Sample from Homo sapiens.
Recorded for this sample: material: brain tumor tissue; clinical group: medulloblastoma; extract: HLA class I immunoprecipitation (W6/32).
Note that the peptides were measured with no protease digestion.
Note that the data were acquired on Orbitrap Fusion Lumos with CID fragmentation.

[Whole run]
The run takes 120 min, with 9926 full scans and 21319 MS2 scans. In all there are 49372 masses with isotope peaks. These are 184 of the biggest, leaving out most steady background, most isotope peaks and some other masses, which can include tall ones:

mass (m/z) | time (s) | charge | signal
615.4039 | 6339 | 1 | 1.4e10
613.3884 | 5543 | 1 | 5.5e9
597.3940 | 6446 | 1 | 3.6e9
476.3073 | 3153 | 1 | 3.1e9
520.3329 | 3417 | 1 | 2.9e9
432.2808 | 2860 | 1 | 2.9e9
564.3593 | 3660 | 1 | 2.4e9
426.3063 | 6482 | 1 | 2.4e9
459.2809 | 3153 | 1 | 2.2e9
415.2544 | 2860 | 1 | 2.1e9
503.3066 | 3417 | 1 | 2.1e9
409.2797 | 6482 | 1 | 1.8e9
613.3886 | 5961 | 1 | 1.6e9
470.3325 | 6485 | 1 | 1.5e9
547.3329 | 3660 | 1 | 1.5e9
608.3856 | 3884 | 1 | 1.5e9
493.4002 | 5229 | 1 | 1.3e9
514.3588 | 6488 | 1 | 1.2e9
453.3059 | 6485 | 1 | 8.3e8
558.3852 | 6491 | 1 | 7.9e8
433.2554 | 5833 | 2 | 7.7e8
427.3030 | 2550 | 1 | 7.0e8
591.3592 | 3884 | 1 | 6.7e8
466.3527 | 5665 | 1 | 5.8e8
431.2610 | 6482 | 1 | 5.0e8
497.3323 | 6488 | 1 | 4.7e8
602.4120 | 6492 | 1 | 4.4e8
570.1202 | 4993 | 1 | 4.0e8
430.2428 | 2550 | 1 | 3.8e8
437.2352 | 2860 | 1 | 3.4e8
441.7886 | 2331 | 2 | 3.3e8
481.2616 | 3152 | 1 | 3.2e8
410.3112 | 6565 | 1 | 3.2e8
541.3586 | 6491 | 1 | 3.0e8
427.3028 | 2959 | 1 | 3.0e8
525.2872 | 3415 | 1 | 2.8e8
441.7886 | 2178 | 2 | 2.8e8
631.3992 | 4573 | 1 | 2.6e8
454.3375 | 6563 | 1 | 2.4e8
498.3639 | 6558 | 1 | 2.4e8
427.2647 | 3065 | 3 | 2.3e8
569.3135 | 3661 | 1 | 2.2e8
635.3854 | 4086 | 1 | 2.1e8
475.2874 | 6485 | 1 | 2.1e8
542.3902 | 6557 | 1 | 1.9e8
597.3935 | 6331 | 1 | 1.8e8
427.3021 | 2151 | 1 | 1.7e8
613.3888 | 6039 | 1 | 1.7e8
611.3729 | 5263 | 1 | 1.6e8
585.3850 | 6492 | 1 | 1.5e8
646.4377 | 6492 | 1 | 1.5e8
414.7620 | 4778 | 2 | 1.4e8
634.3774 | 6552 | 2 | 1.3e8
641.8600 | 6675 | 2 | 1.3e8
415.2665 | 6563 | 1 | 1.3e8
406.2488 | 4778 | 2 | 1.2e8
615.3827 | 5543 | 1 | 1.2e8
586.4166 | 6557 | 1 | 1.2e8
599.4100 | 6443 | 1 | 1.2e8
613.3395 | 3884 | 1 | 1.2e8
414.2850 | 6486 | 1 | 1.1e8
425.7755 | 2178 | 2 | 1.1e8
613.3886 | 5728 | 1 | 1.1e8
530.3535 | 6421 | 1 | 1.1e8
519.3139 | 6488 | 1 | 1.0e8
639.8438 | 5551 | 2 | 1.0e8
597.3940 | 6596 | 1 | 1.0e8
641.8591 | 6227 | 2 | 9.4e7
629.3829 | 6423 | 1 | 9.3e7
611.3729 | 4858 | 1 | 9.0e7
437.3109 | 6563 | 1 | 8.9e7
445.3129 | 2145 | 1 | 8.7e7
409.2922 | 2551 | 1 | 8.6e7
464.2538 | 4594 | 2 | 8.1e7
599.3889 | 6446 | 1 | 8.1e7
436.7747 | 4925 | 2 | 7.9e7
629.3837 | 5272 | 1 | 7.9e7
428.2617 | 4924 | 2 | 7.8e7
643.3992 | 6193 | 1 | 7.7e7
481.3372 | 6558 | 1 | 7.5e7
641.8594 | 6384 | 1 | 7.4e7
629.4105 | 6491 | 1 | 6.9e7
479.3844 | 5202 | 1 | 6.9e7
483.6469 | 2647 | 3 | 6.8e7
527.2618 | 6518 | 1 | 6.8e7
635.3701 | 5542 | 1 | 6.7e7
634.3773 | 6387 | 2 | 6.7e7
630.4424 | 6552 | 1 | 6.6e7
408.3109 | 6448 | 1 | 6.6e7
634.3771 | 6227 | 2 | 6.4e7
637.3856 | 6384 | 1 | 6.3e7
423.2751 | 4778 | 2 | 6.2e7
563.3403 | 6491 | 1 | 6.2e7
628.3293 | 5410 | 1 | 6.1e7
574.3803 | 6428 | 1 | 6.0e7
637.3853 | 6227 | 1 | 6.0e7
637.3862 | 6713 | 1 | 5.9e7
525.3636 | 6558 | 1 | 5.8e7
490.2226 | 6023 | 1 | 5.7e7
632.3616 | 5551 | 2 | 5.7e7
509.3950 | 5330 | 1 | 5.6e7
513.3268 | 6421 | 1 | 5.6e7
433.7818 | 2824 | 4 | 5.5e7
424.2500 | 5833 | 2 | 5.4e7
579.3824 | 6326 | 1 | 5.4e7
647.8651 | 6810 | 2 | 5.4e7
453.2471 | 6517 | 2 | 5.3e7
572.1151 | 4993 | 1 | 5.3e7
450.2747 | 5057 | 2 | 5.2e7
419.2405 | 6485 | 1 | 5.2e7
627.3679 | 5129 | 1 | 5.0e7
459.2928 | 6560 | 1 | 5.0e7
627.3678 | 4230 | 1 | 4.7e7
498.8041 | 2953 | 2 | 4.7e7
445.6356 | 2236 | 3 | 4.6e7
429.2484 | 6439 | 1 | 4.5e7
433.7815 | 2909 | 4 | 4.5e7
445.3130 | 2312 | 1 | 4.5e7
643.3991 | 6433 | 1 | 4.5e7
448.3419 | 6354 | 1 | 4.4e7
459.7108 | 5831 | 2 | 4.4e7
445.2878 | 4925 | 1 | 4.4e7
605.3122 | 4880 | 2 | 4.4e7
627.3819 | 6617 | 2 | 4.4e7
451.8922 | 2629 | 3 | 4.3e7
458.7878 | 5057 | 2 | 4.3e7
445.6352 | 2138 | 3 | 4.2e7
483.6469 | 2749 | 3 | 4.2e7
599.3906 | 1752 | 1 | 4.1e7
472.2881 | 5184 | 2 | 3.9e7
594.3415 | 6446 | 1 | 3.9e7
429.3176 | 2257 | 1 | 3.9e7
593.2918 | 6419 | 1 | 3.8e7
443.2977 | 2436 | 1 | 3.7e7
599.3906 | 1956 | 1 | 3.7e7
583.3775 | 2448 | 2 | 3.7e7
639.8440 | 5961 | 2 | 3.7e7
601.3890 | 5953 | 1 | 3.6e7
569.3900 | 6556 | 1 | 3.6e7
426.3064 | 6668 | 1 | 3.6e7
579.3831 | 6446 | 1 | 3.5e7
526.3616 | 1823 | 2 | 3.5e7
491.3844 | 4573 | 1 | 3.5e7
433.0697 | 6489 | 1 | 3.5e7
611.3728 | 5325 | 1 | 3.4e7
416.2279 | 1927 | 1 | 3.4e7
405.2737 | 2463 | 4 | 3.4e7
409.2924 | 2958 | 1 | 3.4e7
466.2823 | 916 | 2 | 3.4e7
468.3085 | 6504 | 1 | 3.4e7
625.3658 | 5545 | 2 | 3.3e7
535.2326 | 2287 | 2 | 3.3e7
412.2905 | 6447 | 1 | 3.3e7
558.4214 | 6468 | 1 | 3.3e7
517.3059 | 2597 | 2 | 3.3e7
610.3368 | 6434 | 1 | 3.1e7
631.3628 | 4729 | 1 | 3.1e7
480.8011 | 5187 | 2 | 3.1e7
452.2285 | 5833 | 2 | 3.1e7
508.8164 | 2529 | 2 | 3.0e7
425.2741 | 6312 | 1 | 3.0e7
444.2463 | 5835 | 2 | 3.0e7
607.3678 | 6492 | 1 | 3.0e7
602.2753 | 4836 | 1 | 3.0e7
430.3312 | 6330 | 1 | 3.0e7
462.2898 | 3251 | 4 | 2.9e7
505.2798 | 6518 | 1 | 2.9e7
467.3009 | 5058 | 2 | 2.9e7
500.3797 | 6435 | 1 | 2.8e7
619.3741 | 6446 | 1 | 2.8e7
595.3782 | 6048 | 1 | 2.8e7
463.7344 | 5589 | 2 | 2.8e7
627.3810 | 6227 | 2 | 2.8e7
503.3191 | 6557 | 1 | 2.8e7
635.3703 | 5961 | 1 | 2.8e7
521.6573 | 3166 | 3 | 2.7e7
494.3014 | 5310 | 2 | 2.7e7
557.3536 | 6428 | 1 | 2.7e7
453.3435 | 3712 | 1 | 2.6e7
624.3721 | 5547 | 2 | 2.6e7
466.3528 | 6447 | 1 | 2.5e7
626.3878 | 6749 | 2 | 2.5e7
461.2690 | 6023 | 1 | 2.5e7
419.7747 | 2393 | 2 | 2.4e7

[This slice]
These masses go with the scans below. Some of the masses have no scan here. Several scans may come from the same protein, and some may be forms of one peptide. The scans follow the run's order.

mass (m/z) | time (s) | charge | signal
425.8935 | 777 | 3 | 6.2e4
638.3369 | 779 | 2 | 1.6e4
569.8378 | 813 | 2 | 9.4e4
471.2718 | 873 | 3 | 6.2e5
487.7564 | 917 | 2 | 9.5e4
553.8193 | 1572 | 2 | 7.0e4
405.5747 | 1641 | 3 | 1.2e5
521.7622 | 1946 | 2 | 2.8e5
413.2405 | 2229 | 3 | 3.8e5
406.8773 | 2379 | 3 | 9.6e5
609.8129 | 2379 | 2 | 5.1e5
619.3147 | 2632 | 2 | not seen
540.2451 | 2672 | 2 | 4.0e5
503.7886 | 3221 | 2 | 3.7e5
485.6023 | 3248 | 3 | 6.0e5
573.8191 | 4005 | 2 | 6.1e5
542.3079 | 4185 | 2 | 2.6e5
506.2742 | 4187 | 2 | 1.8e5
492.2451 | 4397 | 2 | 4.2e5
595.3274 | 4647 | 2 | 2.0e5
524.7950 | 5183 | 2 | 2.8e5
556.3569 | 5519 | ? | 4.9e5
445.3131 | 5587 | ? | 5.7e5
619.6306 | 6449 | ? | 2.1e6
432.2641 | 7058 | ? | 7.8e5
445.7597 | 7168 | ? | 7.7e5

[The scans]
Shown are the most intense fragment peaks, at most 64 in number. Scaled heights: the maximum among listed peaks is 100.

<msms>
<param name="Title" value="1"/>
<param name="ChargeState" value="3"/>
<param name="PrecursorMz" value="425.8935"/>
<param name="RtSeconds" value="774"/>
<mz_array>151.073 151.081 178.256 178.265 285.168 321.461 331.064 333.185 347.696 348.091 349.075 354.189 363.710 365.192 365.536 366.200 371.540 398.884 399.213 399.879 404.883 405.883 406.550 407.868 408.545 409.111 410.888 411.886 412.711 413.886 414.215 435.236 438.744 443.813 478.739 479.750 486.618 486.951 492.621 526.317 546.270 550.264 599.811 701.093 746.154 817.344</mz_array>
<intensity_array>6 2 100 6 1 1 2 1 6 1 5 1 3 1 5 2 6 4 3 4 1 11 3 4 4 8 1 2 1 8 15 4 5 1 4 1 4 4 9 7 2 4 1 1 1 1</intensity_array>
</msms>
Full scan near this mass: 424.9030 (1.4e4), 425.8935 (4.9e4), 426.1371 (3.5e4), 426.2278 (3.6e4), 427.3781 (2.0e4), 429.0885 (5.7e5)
Best match: RQERRDRPY
Confidence in the match: 90%
Source protein: RNA-binding protein EWS (EWSR1, Q01844)
Ion assignments: y3 435.236 | y4 550.264 | b2 285.168 | b3 414.215 | b5^2 363.710 | b6-NH3^2 412.711

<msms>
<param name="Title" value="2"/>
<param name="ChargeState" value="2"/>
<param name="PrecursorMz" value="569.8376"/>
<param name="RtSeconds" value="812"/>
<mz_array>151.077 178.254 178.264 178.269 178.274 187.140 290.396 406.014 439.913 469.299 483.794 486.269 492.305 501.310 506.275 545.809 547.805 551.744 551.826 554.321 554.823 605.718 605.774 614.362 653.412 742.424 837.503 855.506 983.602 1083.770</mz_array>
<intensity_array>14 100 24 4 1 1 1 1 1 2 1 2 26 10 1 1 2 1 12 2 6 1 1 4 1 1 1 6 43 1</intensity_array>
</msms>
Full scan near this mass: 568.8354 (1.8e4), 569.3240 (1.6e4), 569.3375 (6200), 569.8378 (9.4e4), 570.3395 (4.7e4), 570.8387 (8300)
Best match: RLSEKQLKH
Confidence in the match: 99%
Source protein: Protein Spindly (SPDL1, Q96EA4)
Ion assignments: y5 653.412 | b4 486.269 | b5 614.362 | b6 742.424 | b7 855.506 | b8 983.602 | b8^2 492.305 | b7-H2O 837.503 | b8-NH3^2 483.794

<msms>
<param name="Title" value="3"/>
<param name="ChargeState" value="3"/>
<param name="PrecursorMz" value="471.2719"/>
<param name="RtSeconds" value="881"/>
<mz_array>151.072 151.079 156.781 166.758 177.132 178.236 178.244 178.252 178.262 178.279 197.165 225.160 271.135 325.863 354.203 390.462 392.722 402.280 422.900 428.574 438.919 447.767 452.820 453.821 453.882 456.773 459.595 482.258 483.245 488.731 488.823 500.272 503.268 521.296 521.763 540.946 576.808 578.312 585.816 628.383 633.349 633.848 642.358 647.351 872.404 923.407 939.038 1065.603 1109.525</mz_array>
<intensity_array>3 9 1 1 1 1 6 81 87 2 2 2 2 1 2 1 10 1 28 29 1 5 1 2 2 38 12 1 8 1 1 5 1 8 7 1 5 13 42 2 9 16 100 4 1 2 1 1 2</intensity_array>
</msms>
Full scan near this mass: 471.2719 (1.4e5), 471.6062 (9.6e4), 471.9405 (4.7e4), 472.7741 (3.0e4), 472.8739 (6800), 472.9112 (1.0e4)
Best match: KLEEQRPERVK
Confidence in the match: 99%
Source protein: Translationally-controlled tumor protein (TPT1, P13693) (or a close relative)
Ion assignments: y3 402.280 | y5 628.383 | y7^2 456.773 | y8^2 521.296 | y9^2 585.816 | y10^2 642.358 | y10^3 428.574 | b4 500.272 | b6^2 392.722 | b10^2 633.349 | y7-H2O^2 447.767 | y9-H2O^2 576.808 | y10-NH3^2 633.848 | b2-NH3 225.160 | b3-NH3 354.203 | b4-H2O 482.258 | b4-NH3 483.245

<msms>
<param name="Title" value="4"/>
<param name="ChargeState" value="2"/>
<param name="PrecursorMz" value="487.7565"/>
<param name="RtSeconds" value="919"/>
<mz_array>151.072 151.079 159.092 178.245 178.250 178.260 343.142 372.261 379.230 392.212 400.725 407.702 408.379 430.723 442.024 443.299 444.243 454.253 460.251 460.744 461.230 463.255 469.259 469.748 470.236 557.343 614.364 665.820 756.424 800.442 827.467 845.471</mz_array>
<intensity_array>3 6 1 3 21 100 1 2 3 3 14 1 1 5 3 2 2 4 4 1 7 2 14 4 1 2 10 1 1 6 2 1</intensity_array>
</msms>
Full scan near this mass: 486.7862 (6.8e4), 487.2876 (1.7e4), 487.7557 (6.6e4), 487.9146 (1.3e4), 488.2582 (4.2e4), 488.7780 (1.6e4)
Best match: SSWGNAPKK
Confidence in the match: 99%
Source protein: Trinucleotide repeat-containing gene 6C protein (TNRC6C, Q9HCJ0)
Ion assignments: y3 372.261 | y4 443.299 | y5 557.343 | y6 614.364 | y7 800.442 | y7^2 400.725 | y8^2 444.243 | y7-NH3^2 392.212 | b3-H2O 343.142 | immonium W 159.092

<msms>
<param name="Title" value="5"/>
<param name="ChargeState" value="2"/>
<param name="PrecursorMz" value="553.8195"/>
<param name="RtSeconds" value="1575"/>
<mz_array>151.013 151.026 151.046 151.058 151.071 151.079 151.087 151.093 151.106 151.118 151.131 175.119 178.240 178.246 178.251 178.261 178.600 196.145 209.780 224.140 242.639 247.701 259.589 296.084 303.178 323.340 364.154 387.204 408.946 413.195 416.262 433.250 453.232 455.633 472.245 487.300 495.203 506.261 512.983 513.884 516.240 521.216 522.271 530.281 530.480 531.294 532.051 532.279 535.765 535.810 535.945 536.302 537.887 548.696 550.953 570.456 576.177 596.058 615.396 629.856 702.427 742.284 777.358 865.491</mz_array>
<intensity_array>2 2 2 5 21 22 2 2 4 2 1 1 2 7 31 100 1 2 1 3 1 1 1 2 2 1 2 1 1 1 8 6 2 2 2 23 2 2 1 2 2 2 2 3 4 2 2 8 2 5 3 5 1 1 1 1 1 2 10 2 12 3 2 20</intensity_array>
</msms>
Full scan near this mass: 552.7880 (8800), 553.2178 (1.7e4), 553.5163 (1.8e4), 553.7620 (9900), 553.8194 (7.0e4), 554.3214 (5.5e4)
Best match: QLYSKAIQR
Confidence in the match: 99%
Source protein: F-box only protein 5 (FBXO5, Q9UKT4)
Ion assignments: y1 175.119 | y2 303.178 | y3 416.262 | y4 487.300 | y5 615.396 | y6 702.427 | y7 865.491 | y7^2 433.250 | b2-H2O 224.140 | b3-H2O 387.204

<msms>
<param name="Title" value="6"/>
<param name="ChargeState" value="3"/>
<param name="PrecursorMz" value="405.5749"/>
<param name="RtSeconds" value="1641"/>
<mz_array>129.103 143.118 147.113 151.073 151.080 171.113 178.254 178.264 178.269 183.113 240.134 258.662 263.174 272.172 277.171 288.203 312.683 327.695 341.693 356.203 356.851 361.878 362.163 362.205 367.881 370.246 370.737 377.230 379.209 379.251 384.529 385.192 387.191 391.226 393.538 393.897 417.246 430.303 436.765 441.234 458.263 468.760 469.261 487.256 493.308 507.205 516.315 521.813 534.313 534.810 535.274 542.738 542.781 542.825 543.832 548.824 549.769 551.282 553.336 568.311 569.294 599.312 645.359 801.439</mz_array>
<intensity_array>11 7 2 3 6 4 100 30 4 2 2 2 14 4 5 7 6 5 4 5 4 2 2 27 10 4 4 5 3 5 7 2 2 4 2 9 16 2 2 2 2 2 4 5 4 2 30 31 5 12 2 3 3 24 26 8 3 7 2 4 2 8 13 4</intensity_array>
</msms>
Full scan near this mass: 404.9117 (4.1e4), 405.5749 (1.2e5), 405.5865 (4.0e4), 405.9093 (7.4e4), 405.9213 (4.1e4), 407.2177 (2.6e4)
Best match: KEKAIEVERI
Confidence in the match: 90%
Source protein: Guanylate-binding protein 2 (GBP2, P32456)
Ion assignments: y2 288.203 | y3 417.246 | y4 516.315 | y4^2 258.662 | y5 645.359 | y9-H2O^2 534.810 | b2-H2O 240.134 | b5-NH3 553.336 | b5-NH3^2 277.171 | b6-NH3^2 341.693 | b7-NH3^2 391.226

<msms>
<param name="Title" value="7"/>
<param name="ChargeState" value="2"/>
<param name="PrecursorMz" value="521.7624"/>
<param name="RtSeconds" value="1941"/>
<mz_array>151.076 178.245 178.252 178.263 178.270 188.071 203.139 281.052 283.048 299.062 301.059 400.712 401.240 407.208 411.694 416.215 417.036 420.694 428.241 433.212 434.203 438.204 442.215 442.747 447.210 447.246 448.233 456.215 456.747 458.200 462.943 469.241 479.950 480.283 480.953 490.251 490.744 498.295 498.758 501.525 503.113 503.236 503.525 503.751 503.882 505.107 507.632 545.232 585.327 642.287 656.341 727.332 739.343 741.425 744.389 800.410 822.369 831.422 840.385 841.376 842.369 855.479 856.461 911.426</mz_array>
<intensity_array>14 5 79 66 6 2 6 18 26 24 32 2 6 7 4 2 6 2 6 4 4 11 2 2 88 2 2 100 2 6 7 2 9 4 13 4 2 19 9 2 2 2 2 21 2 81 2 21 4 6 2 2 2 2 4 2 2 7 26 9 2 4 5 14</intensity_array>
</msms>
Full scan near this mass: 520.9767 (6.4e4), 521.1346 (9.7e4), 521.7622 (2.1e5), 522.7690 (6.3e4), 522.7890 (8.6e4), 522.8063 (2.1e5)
Best match: GEDRSPPTAL
Confidence in the match: 99%
Source protein: MAP kinase-interacting serine/threonine-protein kinase 1 (MKNK1, Q9BUB5)
Ion assignments: y2 203.139 | y4 401.240 | y5 498.295 | y6 585.327 | y7 741.425 | y8 856.461 | b4 458.200 | b5 545.232 | b6 642.287 | b7 739.343 | b8 840.385 | b8^2 420.694 | b9 911.426 | b9^2 456.215 | y5-H2O 480.283 | b8-H2O 822.369 | b8-H2O^2 411.694 | b9-H2O^2 447.210

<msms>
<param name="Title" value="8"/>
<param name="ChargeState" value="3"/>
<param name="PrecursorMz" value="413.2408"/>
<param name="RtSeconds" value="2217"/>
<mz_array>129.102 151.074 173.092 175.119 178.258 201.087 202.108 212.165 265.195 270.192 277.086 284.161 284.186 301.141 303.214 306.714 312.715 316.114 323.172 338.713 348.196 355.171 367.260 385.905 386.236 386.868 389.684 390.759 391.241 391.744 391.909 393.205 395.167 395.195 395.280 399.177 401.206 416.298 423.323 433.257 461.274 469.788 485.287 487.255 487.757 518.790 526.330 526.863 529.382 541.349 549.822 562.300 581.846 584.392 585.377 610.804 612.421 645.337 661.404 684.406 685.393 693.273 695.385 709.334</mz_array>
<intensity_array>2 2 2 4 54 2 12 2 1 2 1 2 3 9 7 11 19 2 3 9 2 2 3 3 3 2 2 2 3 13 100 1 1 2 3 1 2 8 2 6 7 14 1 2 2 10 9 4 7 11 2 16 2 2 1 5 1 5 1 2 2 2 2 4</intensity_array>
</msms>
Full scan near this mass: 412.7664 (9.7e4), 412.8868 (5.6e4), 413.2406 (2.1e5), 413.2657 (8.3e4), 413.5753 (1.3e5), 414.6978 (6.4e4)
Best match: RLYEM(ox)ILKR
Confidence in the match: 99%
Source protein: ADP-ribosylation factor-like protein 4D (ARL4D, P49703)
Ion assignments: y1 175.119 | y2 303.214 | y3 416.298 | y4 529.382 | y4^2 265.195 | y5^2 338.713 | b2 270.192 | b3 433.257 | b4 562.300 | b5 709.334 | b5^2 355.171 | y5-CH4SO 612.421 | y5-CH4SO^2 306.714 | b5-CH4SO 645.337 | prec-CH4SO^3 391.909

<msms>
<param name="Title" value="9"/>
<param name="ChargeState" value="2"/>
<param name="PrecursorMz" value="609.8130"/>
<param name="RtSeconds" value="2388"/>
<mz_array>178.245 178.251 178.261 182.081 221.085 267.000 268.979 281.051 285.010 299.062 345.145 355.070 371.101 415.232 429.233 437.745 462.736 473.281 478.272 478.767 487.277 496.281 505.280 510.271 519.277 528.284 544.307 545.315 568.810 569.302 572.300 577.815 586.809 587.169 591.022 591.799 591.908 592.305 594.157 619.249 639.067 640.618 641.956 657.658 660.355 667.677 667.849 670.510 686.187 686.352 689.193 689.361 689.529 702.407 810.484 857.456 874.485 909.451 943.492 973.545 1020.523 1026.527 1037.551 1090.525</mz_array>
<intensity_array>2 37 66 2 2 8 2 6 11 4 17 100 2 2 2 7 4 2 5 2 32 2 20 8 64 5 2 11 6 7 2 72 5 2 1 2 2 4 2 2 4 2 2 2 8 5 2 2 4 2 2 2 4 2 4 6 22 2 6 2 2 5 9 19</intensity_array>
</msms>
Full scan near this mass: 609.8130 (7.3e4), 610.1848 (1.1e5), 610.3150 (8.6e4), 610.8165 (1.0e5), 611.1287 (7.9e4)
Best match: KM(ox)LRDTLYY
Confidence in the match: 99%
Source protein: Phosphatidylinositol 4-kinase alpha (PI4KA, P42356)
Ion assignments: y1 182.081 | y2 345.145 | y7 943.492 | y8 1090.525 | b5 660.355 | b7 874.485 | b7^2 437.745 | b8 1037.551 | b8^2 519.277 | y8-CH4SO 1026.527 | b7-CH4SO 810.484 | b7-NH3 857.456 | b7-NH3^2 429.233 | b8-CH4SO 973.545 | b8-NH3 1020.523 | b8-H2O^2 510.271 | prec-CH4SO^2 577.815

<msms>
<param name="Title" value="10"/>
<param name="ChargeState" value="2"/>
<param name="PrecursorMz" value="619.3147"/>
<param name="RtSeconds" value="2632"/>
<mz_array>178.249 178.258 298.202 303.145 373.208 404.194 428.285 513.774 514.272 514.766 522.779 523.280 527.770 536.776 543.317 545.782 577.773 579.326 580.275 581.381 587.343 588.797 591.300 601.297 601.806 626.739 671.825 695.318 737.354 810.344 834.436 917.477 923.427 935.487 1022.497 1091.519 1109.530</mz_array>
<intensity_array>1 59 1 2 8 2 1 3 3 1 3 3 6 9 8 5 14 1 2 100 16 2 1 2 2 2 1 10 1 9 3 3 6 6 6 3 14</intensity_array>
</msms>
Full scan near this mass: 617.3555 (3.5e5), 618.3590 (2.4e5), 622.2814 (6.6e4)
Best match: KSVIDYQTHF
Confidence in the match: 99%
Source protein: Transmembrane emp24 domain-containing protein 7 (TMED7, Q9Y3B3)
Ion assignments: y2 303.145 | y3 404.194 | y5 695.318 | y6 810.344 | y7 923.427 | y8 1022.497 | y9 1109.530 | b4 428.285 | b5 543.317 | b7 834.436 | b8 935.487 | b9^2 536.776 | y9-H2O 1091.519 | b8-H2O 917.477 | b9-H2O^2 527.770

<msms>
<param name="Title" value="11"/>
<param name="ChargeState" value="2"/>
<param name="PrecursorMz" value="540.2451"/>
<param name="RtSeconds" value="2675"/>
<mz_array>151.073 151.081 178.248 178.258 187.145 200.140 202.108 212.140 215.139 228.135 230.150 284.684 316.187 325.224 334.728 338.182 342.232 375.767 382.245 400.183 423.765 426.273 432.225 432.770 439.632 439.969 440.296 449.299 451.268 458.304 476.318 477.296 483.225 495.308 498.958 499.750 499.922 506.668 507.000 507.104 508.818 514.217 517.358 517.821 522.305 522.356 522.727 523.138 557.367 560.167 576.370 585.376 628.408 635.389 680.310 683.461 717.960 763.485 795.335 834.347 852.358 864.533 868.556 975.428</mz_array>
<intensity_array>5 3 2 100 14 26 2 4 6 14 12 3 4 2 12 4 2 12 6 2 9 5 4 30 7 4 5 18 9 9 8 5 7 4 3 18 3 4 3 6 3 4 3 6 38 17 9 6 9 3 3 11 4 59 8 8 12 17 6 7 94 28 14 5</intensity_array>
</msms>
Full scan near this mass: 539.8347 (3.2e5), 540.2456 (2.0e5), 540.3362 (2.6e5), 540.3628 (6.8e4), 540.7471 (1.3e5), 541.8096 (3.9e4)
Best match: NLGDTM(ox)LHY
Confidence in the match: 99%
Source protein: Synaptojanin-1 (SYNJ1, O43426)
Ion assignments: y3 432.225 | y5 680.310 | y6 795.335 | y7 852.358 | y8^2 483.225 | b2 228.135 | b4 400.183 | y7-H2O 834.347 | a2 200.140
Probably co-isolated: TLTKIALRY [z=2] - b2 215.139 | b3 316.187 | y2 338.182 | y3 451.268 | y4 522.305 | b5 557.367 | b6 628.408 | y5 635.389 | y6 763.485 | y7 864.533

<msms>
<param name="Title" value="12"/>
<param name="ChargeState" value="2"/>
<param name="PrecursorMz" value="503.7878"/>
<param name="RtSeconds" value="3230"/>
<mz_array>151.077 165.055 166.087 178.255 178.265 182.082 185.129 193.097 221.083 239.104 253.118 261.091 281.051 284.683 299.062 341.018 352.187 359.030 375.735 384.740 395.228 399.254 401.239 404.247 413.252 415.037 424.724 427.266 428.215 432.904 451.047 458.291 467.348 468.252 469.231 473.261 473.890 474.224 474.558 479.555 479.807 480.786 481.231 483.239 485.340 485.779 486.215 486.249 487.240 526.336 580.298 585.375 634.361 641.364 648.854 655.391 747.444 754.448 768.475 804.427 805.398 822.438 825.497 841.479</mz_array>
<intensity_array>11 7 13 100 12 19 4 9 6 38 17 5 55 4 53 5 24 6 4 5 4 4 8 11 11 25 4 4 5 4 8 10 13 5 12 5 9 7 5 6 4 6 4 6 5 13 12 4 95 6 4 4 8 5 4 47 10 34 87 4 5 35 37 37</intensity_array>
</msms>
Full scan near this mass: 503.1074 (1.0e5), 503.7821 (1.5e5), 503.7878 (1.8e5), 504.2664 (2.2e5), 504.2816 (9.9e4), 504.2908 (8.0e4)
Best match: LSGLRAGVAY
Confidence in the match: 65%
Source protein: Interleukin-12 receptor subunit beta-1 (IL12RB1, P42701), if the peptide is right
Ion assignments: y1 182.082 | y2 253.118 | y3 352.187 | b7 655.391 | b9 825.497 | b9^2 413.252 | b9-H2O^2 404.247
Probably co-isolated: LANKVDLSF [z=2] - y1 166.087 | b2 185.129 | b4 427.266 | y4 481.231 | b5 526.336 | y5 580.298 | b6 641.364 | b7 754.448 | y7 822.438 | b8 841.479

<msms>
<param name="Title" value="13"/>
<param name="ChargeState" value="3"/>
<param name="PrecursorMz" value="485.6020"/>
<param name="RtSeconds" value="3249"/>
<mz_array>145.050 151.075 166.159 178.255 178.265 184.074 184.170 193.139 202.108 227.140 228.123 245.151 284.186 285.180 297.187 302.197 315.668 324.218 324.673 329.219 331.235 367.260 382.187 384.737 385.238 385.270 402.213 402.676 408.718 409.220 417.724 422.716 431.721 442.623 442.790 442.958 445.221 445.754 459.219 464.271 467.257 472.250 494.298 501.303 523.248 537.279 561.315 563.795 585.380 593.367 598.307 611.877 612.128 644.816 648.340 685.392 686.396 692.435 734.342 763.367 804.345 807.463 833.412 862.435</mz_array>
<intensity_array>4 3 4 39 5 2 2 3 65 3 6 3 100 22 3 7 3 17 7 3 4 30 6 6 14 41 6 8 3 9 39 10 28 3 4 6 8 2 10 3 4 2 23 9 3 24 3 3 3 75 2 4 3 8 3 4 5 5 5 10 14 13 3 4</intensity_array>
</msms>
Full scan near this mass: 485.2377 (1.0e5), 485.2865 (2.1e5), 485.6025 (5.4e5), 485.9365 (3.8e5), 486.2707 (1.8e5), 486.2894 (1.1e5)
Best match: KTVTAM(ox)DVVYALK
Confidence in the match: 98%
Source protein: Histone H4 (H4C1, P62805)
Ion assignments: y3 331.235 | y4 494.298 | y5 593.367 | y5^2 297.187 | y6 692.435 | y7 807.463 | y10^2 563.795 | y11^3 409.220 | b3 329.219 | b5 501.303 | b6 648.340 | b6^2 324.673 | b7 763.367 | b7^2 382.187 | b8 862.435 | b8^2 431.721 | b11^2 598.307 | b6-H2O^2 315.668 | b8-H2O^2 422.716 | b9-H2O^2 472.250 | prec-CH4SO^3 464.271

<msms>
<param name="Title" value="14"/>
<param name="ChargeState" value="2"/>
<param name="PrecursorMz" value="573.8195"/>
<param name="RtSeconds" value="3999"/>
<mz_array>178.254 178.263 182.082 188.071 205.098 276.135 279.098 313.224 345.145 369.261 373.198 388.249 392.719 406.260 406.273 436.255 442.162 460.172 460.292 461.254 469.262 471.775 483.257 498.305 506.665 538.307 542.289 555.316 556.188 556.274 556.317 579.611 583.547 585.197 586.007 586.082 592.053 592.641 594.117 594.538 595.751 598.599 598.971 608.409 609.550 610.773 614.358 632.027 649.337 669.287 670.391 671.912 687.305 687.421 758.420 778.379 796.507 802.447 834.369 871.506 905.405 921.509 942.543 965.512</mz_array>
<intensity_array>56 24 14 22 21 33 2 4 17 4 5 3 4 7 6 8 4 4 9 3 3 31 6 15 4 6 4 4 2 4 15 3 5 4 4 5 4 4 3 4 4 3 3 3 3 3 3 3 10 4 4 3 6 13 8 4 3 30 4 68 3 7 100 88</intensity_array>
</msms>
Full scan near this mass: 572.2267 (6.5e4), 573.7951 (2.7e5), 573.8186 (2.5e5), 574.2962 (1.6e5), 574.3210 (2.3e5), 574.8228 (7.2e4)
Best match: RIVEPYIAW
Confidence in the match: 98%
Source protein: Large ribosomal subunit protein uL30 (RPL7, P18124)
Ion assignments: y1 205.098 | y2 276.135 | y5 649.337 | y6 778.379 | b3 369.261 | b4 498.305 | b6 758.420 | b7 871.506 | b7^2 436.255 | b8 942.543 | b8^2 471.775
Probably co-isolated: KLAFNLDYY [z=2] - y1 182.082 | b3 313.224 | y2 345.145 | y3 460.172 | b4 460.292 | b6 687.421 | b7 802.447 | y6 834.369 | y7 905.405 | b8 965.512

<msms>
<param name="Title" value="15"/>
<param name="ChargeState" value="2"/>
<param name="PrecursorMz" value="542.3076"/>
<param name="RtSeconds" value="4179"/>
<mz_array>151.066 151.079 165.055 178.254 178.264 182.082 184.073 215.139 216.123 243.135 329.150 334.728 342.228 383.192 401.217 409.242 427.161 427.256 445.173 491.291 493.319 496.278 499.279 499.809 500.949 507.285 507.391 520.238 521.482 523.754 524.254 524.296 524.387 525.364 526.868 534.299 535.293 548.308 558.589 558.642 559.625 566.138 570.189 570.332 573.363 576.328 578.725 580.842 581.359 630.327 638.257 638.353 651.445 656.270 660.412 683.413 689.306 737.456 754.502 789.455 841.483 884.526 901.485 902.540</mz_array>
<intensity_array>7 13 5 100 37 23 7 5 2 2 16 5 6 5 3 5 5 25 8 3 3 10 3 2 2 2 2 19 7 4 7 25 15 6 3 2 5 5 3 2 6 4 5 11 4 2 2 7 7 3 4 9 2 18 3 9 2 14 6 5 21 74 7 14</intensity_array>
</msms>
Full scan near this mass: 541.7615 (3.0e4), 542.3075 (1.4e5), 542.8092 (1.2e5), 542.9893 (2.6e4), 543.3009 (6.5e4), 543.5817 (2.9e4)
Best match: EIGTIKLFY
Confidence in the match: 99%
Source protein: Oxidoreductase NAD-binding domain-containing protein 1 (OXNAD1, Q96HP4)
Ion assignments: y1 182.082 | y2 329.150 | y4 570.332 | y5 683.413 | y7 841.483 | b2 243.135 | b8 902.540 | b4-H2O 383.192 | b5-H2O 496.278 | b7-H2O 737.456 | b8-H2O 884.526 | a2 215.139

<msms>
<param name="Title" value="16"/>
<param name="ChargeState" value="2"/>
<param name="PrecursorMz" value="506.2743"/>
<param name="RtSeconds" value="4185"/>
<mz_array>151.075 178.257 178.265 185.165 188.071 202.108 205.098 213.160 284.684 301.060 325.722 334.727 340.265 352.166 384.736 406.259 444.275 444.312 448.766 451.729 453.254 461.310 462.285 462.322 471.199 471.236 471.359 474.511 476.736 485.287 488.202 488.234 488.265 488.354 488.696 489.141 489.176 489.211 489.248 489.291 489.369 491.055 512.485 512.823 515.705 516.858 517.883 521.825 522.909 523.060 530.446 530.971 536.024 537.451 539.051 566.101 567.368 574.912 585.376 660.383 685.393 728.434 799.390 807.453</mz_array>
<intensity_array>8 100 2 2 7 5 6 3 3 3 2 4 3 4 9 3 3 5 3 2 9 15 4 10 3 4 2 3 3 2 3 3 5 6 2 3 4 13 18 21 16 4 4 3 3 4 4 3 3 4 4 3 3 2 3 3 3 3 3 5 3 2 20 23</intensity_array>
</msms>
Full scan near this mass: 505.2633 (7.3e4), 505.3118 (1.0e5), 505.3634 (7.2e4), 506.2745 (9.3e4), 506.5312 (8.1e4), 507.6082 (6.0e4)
Best match: VLGRSFFW
Confidence in the match: 75%
Source protein: Transmembrane and coiled-coil domain-containing protein 3 (TMCO3, Q6UWJ1), if the peptide is right
Ion assignments: y1 205.098 | y2 352.166 | y6 799.390 | b2 213.160 | b6 660.383 | b7 807.453 | a2 185.165

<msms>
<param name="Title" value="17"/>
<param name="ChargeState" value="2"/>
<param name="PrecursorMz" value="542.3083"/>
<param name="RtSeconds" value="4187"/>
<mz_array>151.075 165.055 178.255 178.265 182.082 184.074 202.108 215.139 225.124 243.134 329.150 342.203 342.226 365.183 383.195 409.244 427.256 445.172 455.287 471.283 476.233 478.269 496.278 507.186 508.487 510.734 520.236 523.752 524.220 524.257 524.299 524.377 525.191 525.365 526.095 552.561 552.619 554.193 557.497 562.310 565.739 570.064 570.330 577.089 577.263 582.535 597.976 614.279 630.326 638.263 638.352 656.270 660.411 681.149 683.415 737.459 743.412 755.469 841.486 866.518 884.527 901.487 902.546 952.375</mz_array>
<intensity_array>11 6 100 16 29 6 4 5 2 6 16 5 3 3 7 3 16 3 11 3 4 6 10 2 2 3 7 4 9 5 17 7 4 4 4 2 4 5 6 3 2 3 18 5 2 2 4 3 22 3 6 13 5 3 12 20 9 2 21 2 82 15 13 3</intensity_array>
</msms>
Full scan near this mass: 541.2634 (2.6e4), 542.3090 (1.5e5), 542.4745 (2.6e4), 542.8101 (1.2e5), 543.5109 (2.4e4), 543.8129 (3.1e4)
Same precursor as scan 15 and at about the same time. Recurring here: that scan's b2, y1, y2, y4, y5 and y7.
Best match: EIGTIKLFY
Confidence in the match: 99%
Source protein: Oxidoreductase NAD-binding domain-containing protein 1 (OXNAD1, Q96HP4)
Ion assignments: y1 182.082 | y2 329.150 | y4 570.330 | y5 683.415 | y7 841.486 | b2 243.134 | b7 755.469 | b2-H2O 225.124 | b4-H2O 383.195 | b5-H2O 496.278 | b7-H2O 737.459 | b8-H2O 884.527 | a2 215.139

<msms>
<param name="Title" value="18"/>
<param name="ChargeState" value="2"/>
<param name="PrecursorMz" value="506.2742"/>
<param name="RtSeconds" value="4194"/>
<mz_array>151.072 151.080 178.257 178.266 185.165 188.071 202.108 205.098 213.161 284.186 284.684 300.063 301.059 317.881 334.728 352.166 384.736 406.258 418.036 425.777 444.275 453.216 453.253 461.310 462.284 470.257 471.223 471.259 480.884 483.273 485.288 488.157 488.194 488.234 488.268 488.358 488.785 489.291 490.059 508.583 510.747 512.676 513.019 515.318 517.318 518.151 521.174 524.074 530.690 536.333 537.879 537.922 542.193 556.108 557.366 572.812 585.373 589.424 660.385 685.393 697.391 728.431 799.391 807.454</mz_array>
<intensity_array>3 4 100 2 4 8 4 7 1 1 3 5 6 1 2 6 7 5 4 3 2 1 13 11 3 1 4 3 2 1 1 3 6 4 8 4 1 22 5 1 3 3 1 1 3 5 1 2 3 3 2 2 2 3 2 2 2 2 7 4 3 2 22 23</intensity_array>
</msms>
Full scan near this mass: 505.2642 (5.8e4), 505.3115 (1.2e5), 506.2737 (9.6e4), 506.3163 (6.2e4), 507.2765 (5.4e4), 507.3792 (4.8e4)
Best match: VLGRSFFW
Confidence in the match: 85%
Source protein: Transmembrane and coiled-coil domain-containing protein 3 (TMCO3, Q6UWJ1)
Ion assignments: y1 205.098 | y2 352.166 | y6 799.391 | b2 213.161 | b6 660.385 | b7 807.454 | a2 185.165

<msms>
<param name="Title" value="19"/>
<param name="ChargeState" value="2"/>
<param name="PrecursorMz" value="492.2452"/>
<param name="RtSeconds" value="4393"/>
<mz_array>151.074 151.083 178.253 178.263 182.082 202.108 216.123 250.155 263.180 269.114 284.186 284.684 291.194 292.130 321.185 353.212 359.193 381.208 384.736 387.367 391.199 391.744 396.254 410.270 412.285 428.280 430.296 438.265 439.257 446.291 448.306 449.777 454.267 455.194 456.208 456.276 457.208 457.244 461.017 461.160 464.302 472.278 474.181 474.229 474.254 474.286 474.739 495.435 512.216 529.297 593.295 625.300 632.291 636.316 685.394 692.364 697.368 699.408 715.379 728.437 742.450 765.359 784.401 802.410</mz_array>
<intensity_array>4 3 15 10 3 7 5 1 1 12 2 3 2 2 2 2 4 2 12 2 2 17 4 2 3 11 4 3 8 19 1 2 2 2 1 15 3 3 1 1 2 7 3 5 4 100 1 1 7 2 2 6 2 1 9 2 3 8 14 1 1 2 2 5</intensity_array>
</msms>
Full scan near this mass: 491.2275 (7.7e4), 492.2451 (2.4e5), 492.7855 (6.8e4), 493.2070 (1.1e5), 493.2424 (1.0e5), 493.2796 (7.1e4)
Best match: SLGTLGWSY
Confidence in the match: 99%
Source protein: Lysosomal Pro-X carboxypeptidase (PRCP, P42785)
Ion assignments: y1 182.082 | y2 269.114 | y3 455.194 | y4 512.216 | y5 625.300 | b4 359.193 | b5 472.278 | b6 529.297 | b7 715.379 | b8 802.410 | y7-H2O 765.359 | b5-H2O 454.267 | b7-H2O 697.368 | b8-H2O 784.401

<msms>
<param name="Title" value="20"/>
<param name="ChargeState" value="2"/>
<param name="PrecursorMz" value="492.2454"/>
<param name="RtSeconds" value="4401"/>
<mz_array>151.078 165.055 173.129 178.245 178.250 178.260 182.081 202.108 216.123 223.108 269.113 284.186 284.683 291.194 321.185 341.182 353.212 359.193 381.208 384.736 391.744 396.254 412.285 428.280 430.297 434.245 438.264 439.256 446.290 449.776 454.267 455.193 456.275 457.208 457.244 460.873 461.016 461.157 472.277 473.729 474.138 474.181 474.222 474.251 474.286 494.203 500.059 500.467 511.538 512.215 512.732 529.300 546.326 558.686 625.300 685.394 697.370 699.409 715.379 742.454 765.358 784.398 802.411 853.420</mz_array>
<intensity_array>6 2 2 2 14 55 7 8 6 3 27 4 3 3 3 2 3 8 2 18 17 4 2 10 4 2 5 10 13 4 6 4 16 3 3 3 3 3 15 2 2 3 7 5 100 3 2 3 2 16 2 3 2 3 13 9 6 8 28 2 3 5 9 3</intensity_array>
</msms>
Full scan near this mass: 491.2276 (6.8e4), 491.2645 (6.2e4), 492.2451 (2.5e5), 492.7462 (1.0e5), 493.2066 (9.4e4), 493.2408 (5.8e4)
The same precursor as scan 19 and at about the same time. The peaks in common include scan 19's b6, b7, b8, y1, y2, y3, y4 and y5.
Best match: SLGTLGWSY
Confidence in the match: 99%
Source protein: Lysosomal Pro-X carboxypeptidase (PRCP, P42785)
Ion assignments: y1 182.081 | y2 269.113 | y3 455.193 | y4 512.215 | y5 625.300 | b4 359.193 | b5 472.277 | b6 529.300 | b7 715.379 | b8 802.411 | y4-H2O 494.203 | y7-H2O 765.358 | b4-H2O 341.182 | b5-H2O 454.267 | b7-H2O 697.370 | b8-H2O 784.398 | a2 173.129

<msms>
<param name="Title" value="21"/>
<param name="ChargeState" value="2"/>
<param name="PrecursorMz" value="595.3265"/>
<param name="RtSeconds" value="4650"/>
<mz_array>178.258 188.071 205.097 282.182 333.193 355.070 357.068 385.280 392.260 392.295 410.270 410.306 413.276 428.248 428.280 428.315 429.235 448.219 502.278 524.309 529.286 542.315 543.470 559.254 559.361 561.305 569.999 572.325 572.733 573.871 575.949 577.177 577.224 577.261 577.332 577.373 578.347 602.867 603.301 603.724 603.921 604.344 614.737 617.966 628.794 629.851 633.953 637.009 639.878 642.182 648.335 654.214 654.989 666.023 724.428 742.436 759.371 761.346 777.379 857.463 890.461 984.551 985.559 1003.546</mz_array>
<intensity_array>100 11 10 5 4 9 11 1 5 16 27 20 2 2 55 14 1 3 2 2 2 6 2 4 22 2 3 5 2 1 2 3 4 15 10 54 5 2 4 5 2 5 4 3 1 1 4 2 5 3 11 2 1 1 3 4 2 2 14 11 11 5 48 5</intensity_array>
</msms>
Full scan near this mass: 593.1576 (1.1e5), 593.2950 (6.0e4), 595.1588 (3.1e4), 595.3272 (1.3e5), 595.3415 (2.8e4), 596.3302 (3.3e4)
Best match: VSILESLDKW
Confidence in the match: 99%
Source protein: cAMP-dependent protein kinase type I-alpha regulatory subunit (PRKAR1A, P10644)
Ion assignments: y1 205.097 | y2 333.193 | y3 448.219 | y4 561.305 | y5 648.335 | y6 777.379 | y7 890.461 | y8 1003.546 | y8^2 502.278 | b4 413.276 | b5 542.315 | b7 742.436 | b8 857.463 | b9 985.559 | y6-H2O 759.371 | b3-H2O 282.182 | b5-H2O 524.309 | b7-H2O 724.428 | a4 385.280

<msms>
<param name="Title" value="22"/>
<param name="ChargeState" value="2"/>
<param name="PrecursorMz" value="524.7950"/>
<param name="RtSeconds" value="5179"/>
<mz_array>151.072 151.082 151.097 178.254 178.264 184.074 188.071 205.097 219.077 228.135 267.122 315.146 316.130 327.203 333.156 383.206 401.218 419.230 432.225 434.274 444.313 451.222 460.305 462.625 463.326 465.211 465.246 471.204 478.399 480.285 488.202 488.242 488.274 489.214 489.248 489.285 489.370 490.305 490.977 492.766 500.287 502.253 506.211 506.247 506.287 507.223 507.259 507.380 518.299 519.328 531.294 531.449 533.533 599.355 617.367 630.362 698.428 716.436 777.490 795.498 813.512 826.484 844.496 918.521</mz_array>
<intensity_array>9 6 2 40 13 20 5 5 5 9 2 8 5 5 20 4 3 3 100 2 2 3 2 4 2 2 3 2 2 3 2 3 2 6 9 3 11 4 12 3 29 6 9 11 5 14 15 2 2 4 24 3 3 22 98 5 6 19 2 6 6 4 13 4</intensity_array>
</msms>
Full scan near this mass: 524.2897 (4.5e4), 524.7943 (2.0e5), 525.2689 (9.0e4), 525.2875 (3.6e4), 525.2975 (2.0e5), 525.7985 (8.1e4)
Best match: FASIVVVQW
Confidence in the match: 99%
Source protein: Sodium/potassium-transporting ATPase subunit alpha-2 (ATP1A2, P50993)
Ion assignments: y1 205.097 | y2 333.156 | y3 432.225 | y4 531.294 | y5 630.362 | b4 419.230 | b5 518.299 | b6 617.367 | b7 716.436 | b8 844.496 | y2-H2O 315.146 | y2-NH3 316.130 | b4-H2O 401.218 | b5-H2O 500.287 | b6-H2O 599.355 | b7-H2O 698.428 | b8-H2O 826.484 | a5 490.305 | VQ internal 228.135 | VVQ internal 327.203

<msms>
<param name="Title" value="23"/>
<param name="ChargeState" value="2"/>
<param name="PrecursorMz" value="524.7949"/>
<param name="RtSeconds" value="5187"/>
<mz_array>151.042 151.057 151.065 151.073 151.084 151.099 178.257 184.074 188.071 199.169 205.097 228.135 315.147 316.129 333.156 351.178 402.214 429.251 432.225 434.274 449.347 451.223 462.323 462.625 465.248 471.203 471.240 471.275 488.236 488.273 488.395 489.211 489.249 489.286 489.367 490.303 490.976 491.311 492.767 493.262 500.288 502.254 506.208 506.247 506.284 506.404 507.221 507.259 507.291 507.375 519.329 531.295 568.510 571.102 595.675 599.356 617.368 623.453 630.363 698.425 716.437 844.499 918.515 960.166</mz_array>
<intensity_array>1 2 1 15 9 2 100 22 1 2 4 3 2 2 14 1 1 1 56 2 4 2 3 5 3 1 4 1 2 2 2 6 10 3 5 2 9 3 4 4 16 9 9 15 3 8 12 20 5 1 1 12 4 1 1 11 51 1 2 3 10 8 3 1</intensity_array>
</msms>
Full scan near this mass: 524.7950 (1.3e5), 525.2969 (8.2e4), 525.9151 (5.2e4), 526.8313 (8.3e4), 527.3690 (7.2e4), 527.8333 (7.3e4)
The same precursor as scan 22 and at about the same time. The peaks in common include that scan's b6, b7, b8, y1, y2, y3, y4 and y5.
Best match: FASIVVVQW
Confidence in the match: 99%
Source protein: Sodium/potassium-transporting ATPase subunit alpha-2 (ATP1A2, P50993)
Ion assignments: y1 205.097 | y2 333.156 | y3 432.225 | y4 531.295 | y5 630.363 | b6 617.368 | b7 716.437 | b8 844.499 | y2-H2O 315.147 | y2-NH3 316.129 | b5-H2O 500.288 | b6-H2O 599.356 | b7-H2O 698.425

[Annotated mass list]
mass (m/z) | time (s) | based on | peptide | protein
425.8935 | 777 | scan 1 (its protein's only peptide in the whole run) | RQERRDRPY | EWSR1 (rests on one peptide)
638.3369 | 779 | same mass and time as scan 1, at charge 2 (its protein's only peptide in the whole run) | RQERRDRPY | EWSR1 (rests on one peptide)
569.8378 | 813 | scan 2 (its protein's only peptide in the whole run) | RLSEKQLKH | SPDL1 (rests on one peptide)
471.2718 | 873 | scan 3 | KLEEQRPERVK | TPT1 (or a close relative)
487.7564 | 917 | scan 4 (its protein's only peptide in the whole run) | SSWGNAPKK | TNRC6C (rests on one peptide)
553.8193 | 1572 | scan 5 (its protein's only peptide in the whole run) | QLYSKAIQR | FBXO5 (rests on one peptide)
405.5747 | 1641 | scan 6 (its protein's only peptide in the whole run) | KEKAIEVERI | GBP2 (rests on one peptide)
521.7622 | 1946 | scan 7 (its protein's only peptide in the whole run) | GEDRSPPTAL | MKNK1 (rests on one peptide)
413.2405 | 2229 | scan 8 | RLYEM(ox)ILKR | ARL4D
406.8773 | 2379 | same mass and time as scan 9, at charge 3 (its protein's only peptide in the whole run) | KM(ox)LRDTLYY | PI4KA (rests on one peptide)
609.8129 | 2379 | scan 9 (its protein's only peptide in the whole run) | KM(ox)LRDTLYY | PI4KA (rests on one peptide)
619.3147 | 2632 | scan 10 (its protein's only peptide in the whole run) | KSVIDYQTHF | TMED7 (rests on one peptide)
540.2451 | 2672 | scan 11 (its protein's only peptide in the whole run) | NLGDTM(ox)LHY | SYNJ1 (rests on one peptide)
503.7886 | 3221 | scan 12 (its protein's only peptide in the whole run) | LSGLRAGVAY (uncertain) | IL12RB1, if the peptide is right (rests on one peptide)
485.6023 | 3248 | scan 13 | KTVTAM(ox)DVVYALK | H4C1
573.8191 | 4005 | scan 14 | RIVEPYIAW | RPL7
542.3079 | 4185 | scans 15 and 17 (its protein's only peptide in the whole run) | EIGTIKLFY | OXNAD1 (rests on one peptide)
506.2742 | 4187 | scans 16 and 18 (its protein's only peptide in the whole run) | VLGRSFFW | TMCO3 (rests on one peptide)
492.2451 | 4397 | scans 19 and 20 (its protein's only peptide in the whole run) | SLGTLGWSY | PRCP (rests on one peptide)
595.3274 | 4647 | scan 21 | VSILESLDKW | PRKAR1A
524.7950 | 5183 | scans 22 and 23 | FASIVVVQW | ATP1A2
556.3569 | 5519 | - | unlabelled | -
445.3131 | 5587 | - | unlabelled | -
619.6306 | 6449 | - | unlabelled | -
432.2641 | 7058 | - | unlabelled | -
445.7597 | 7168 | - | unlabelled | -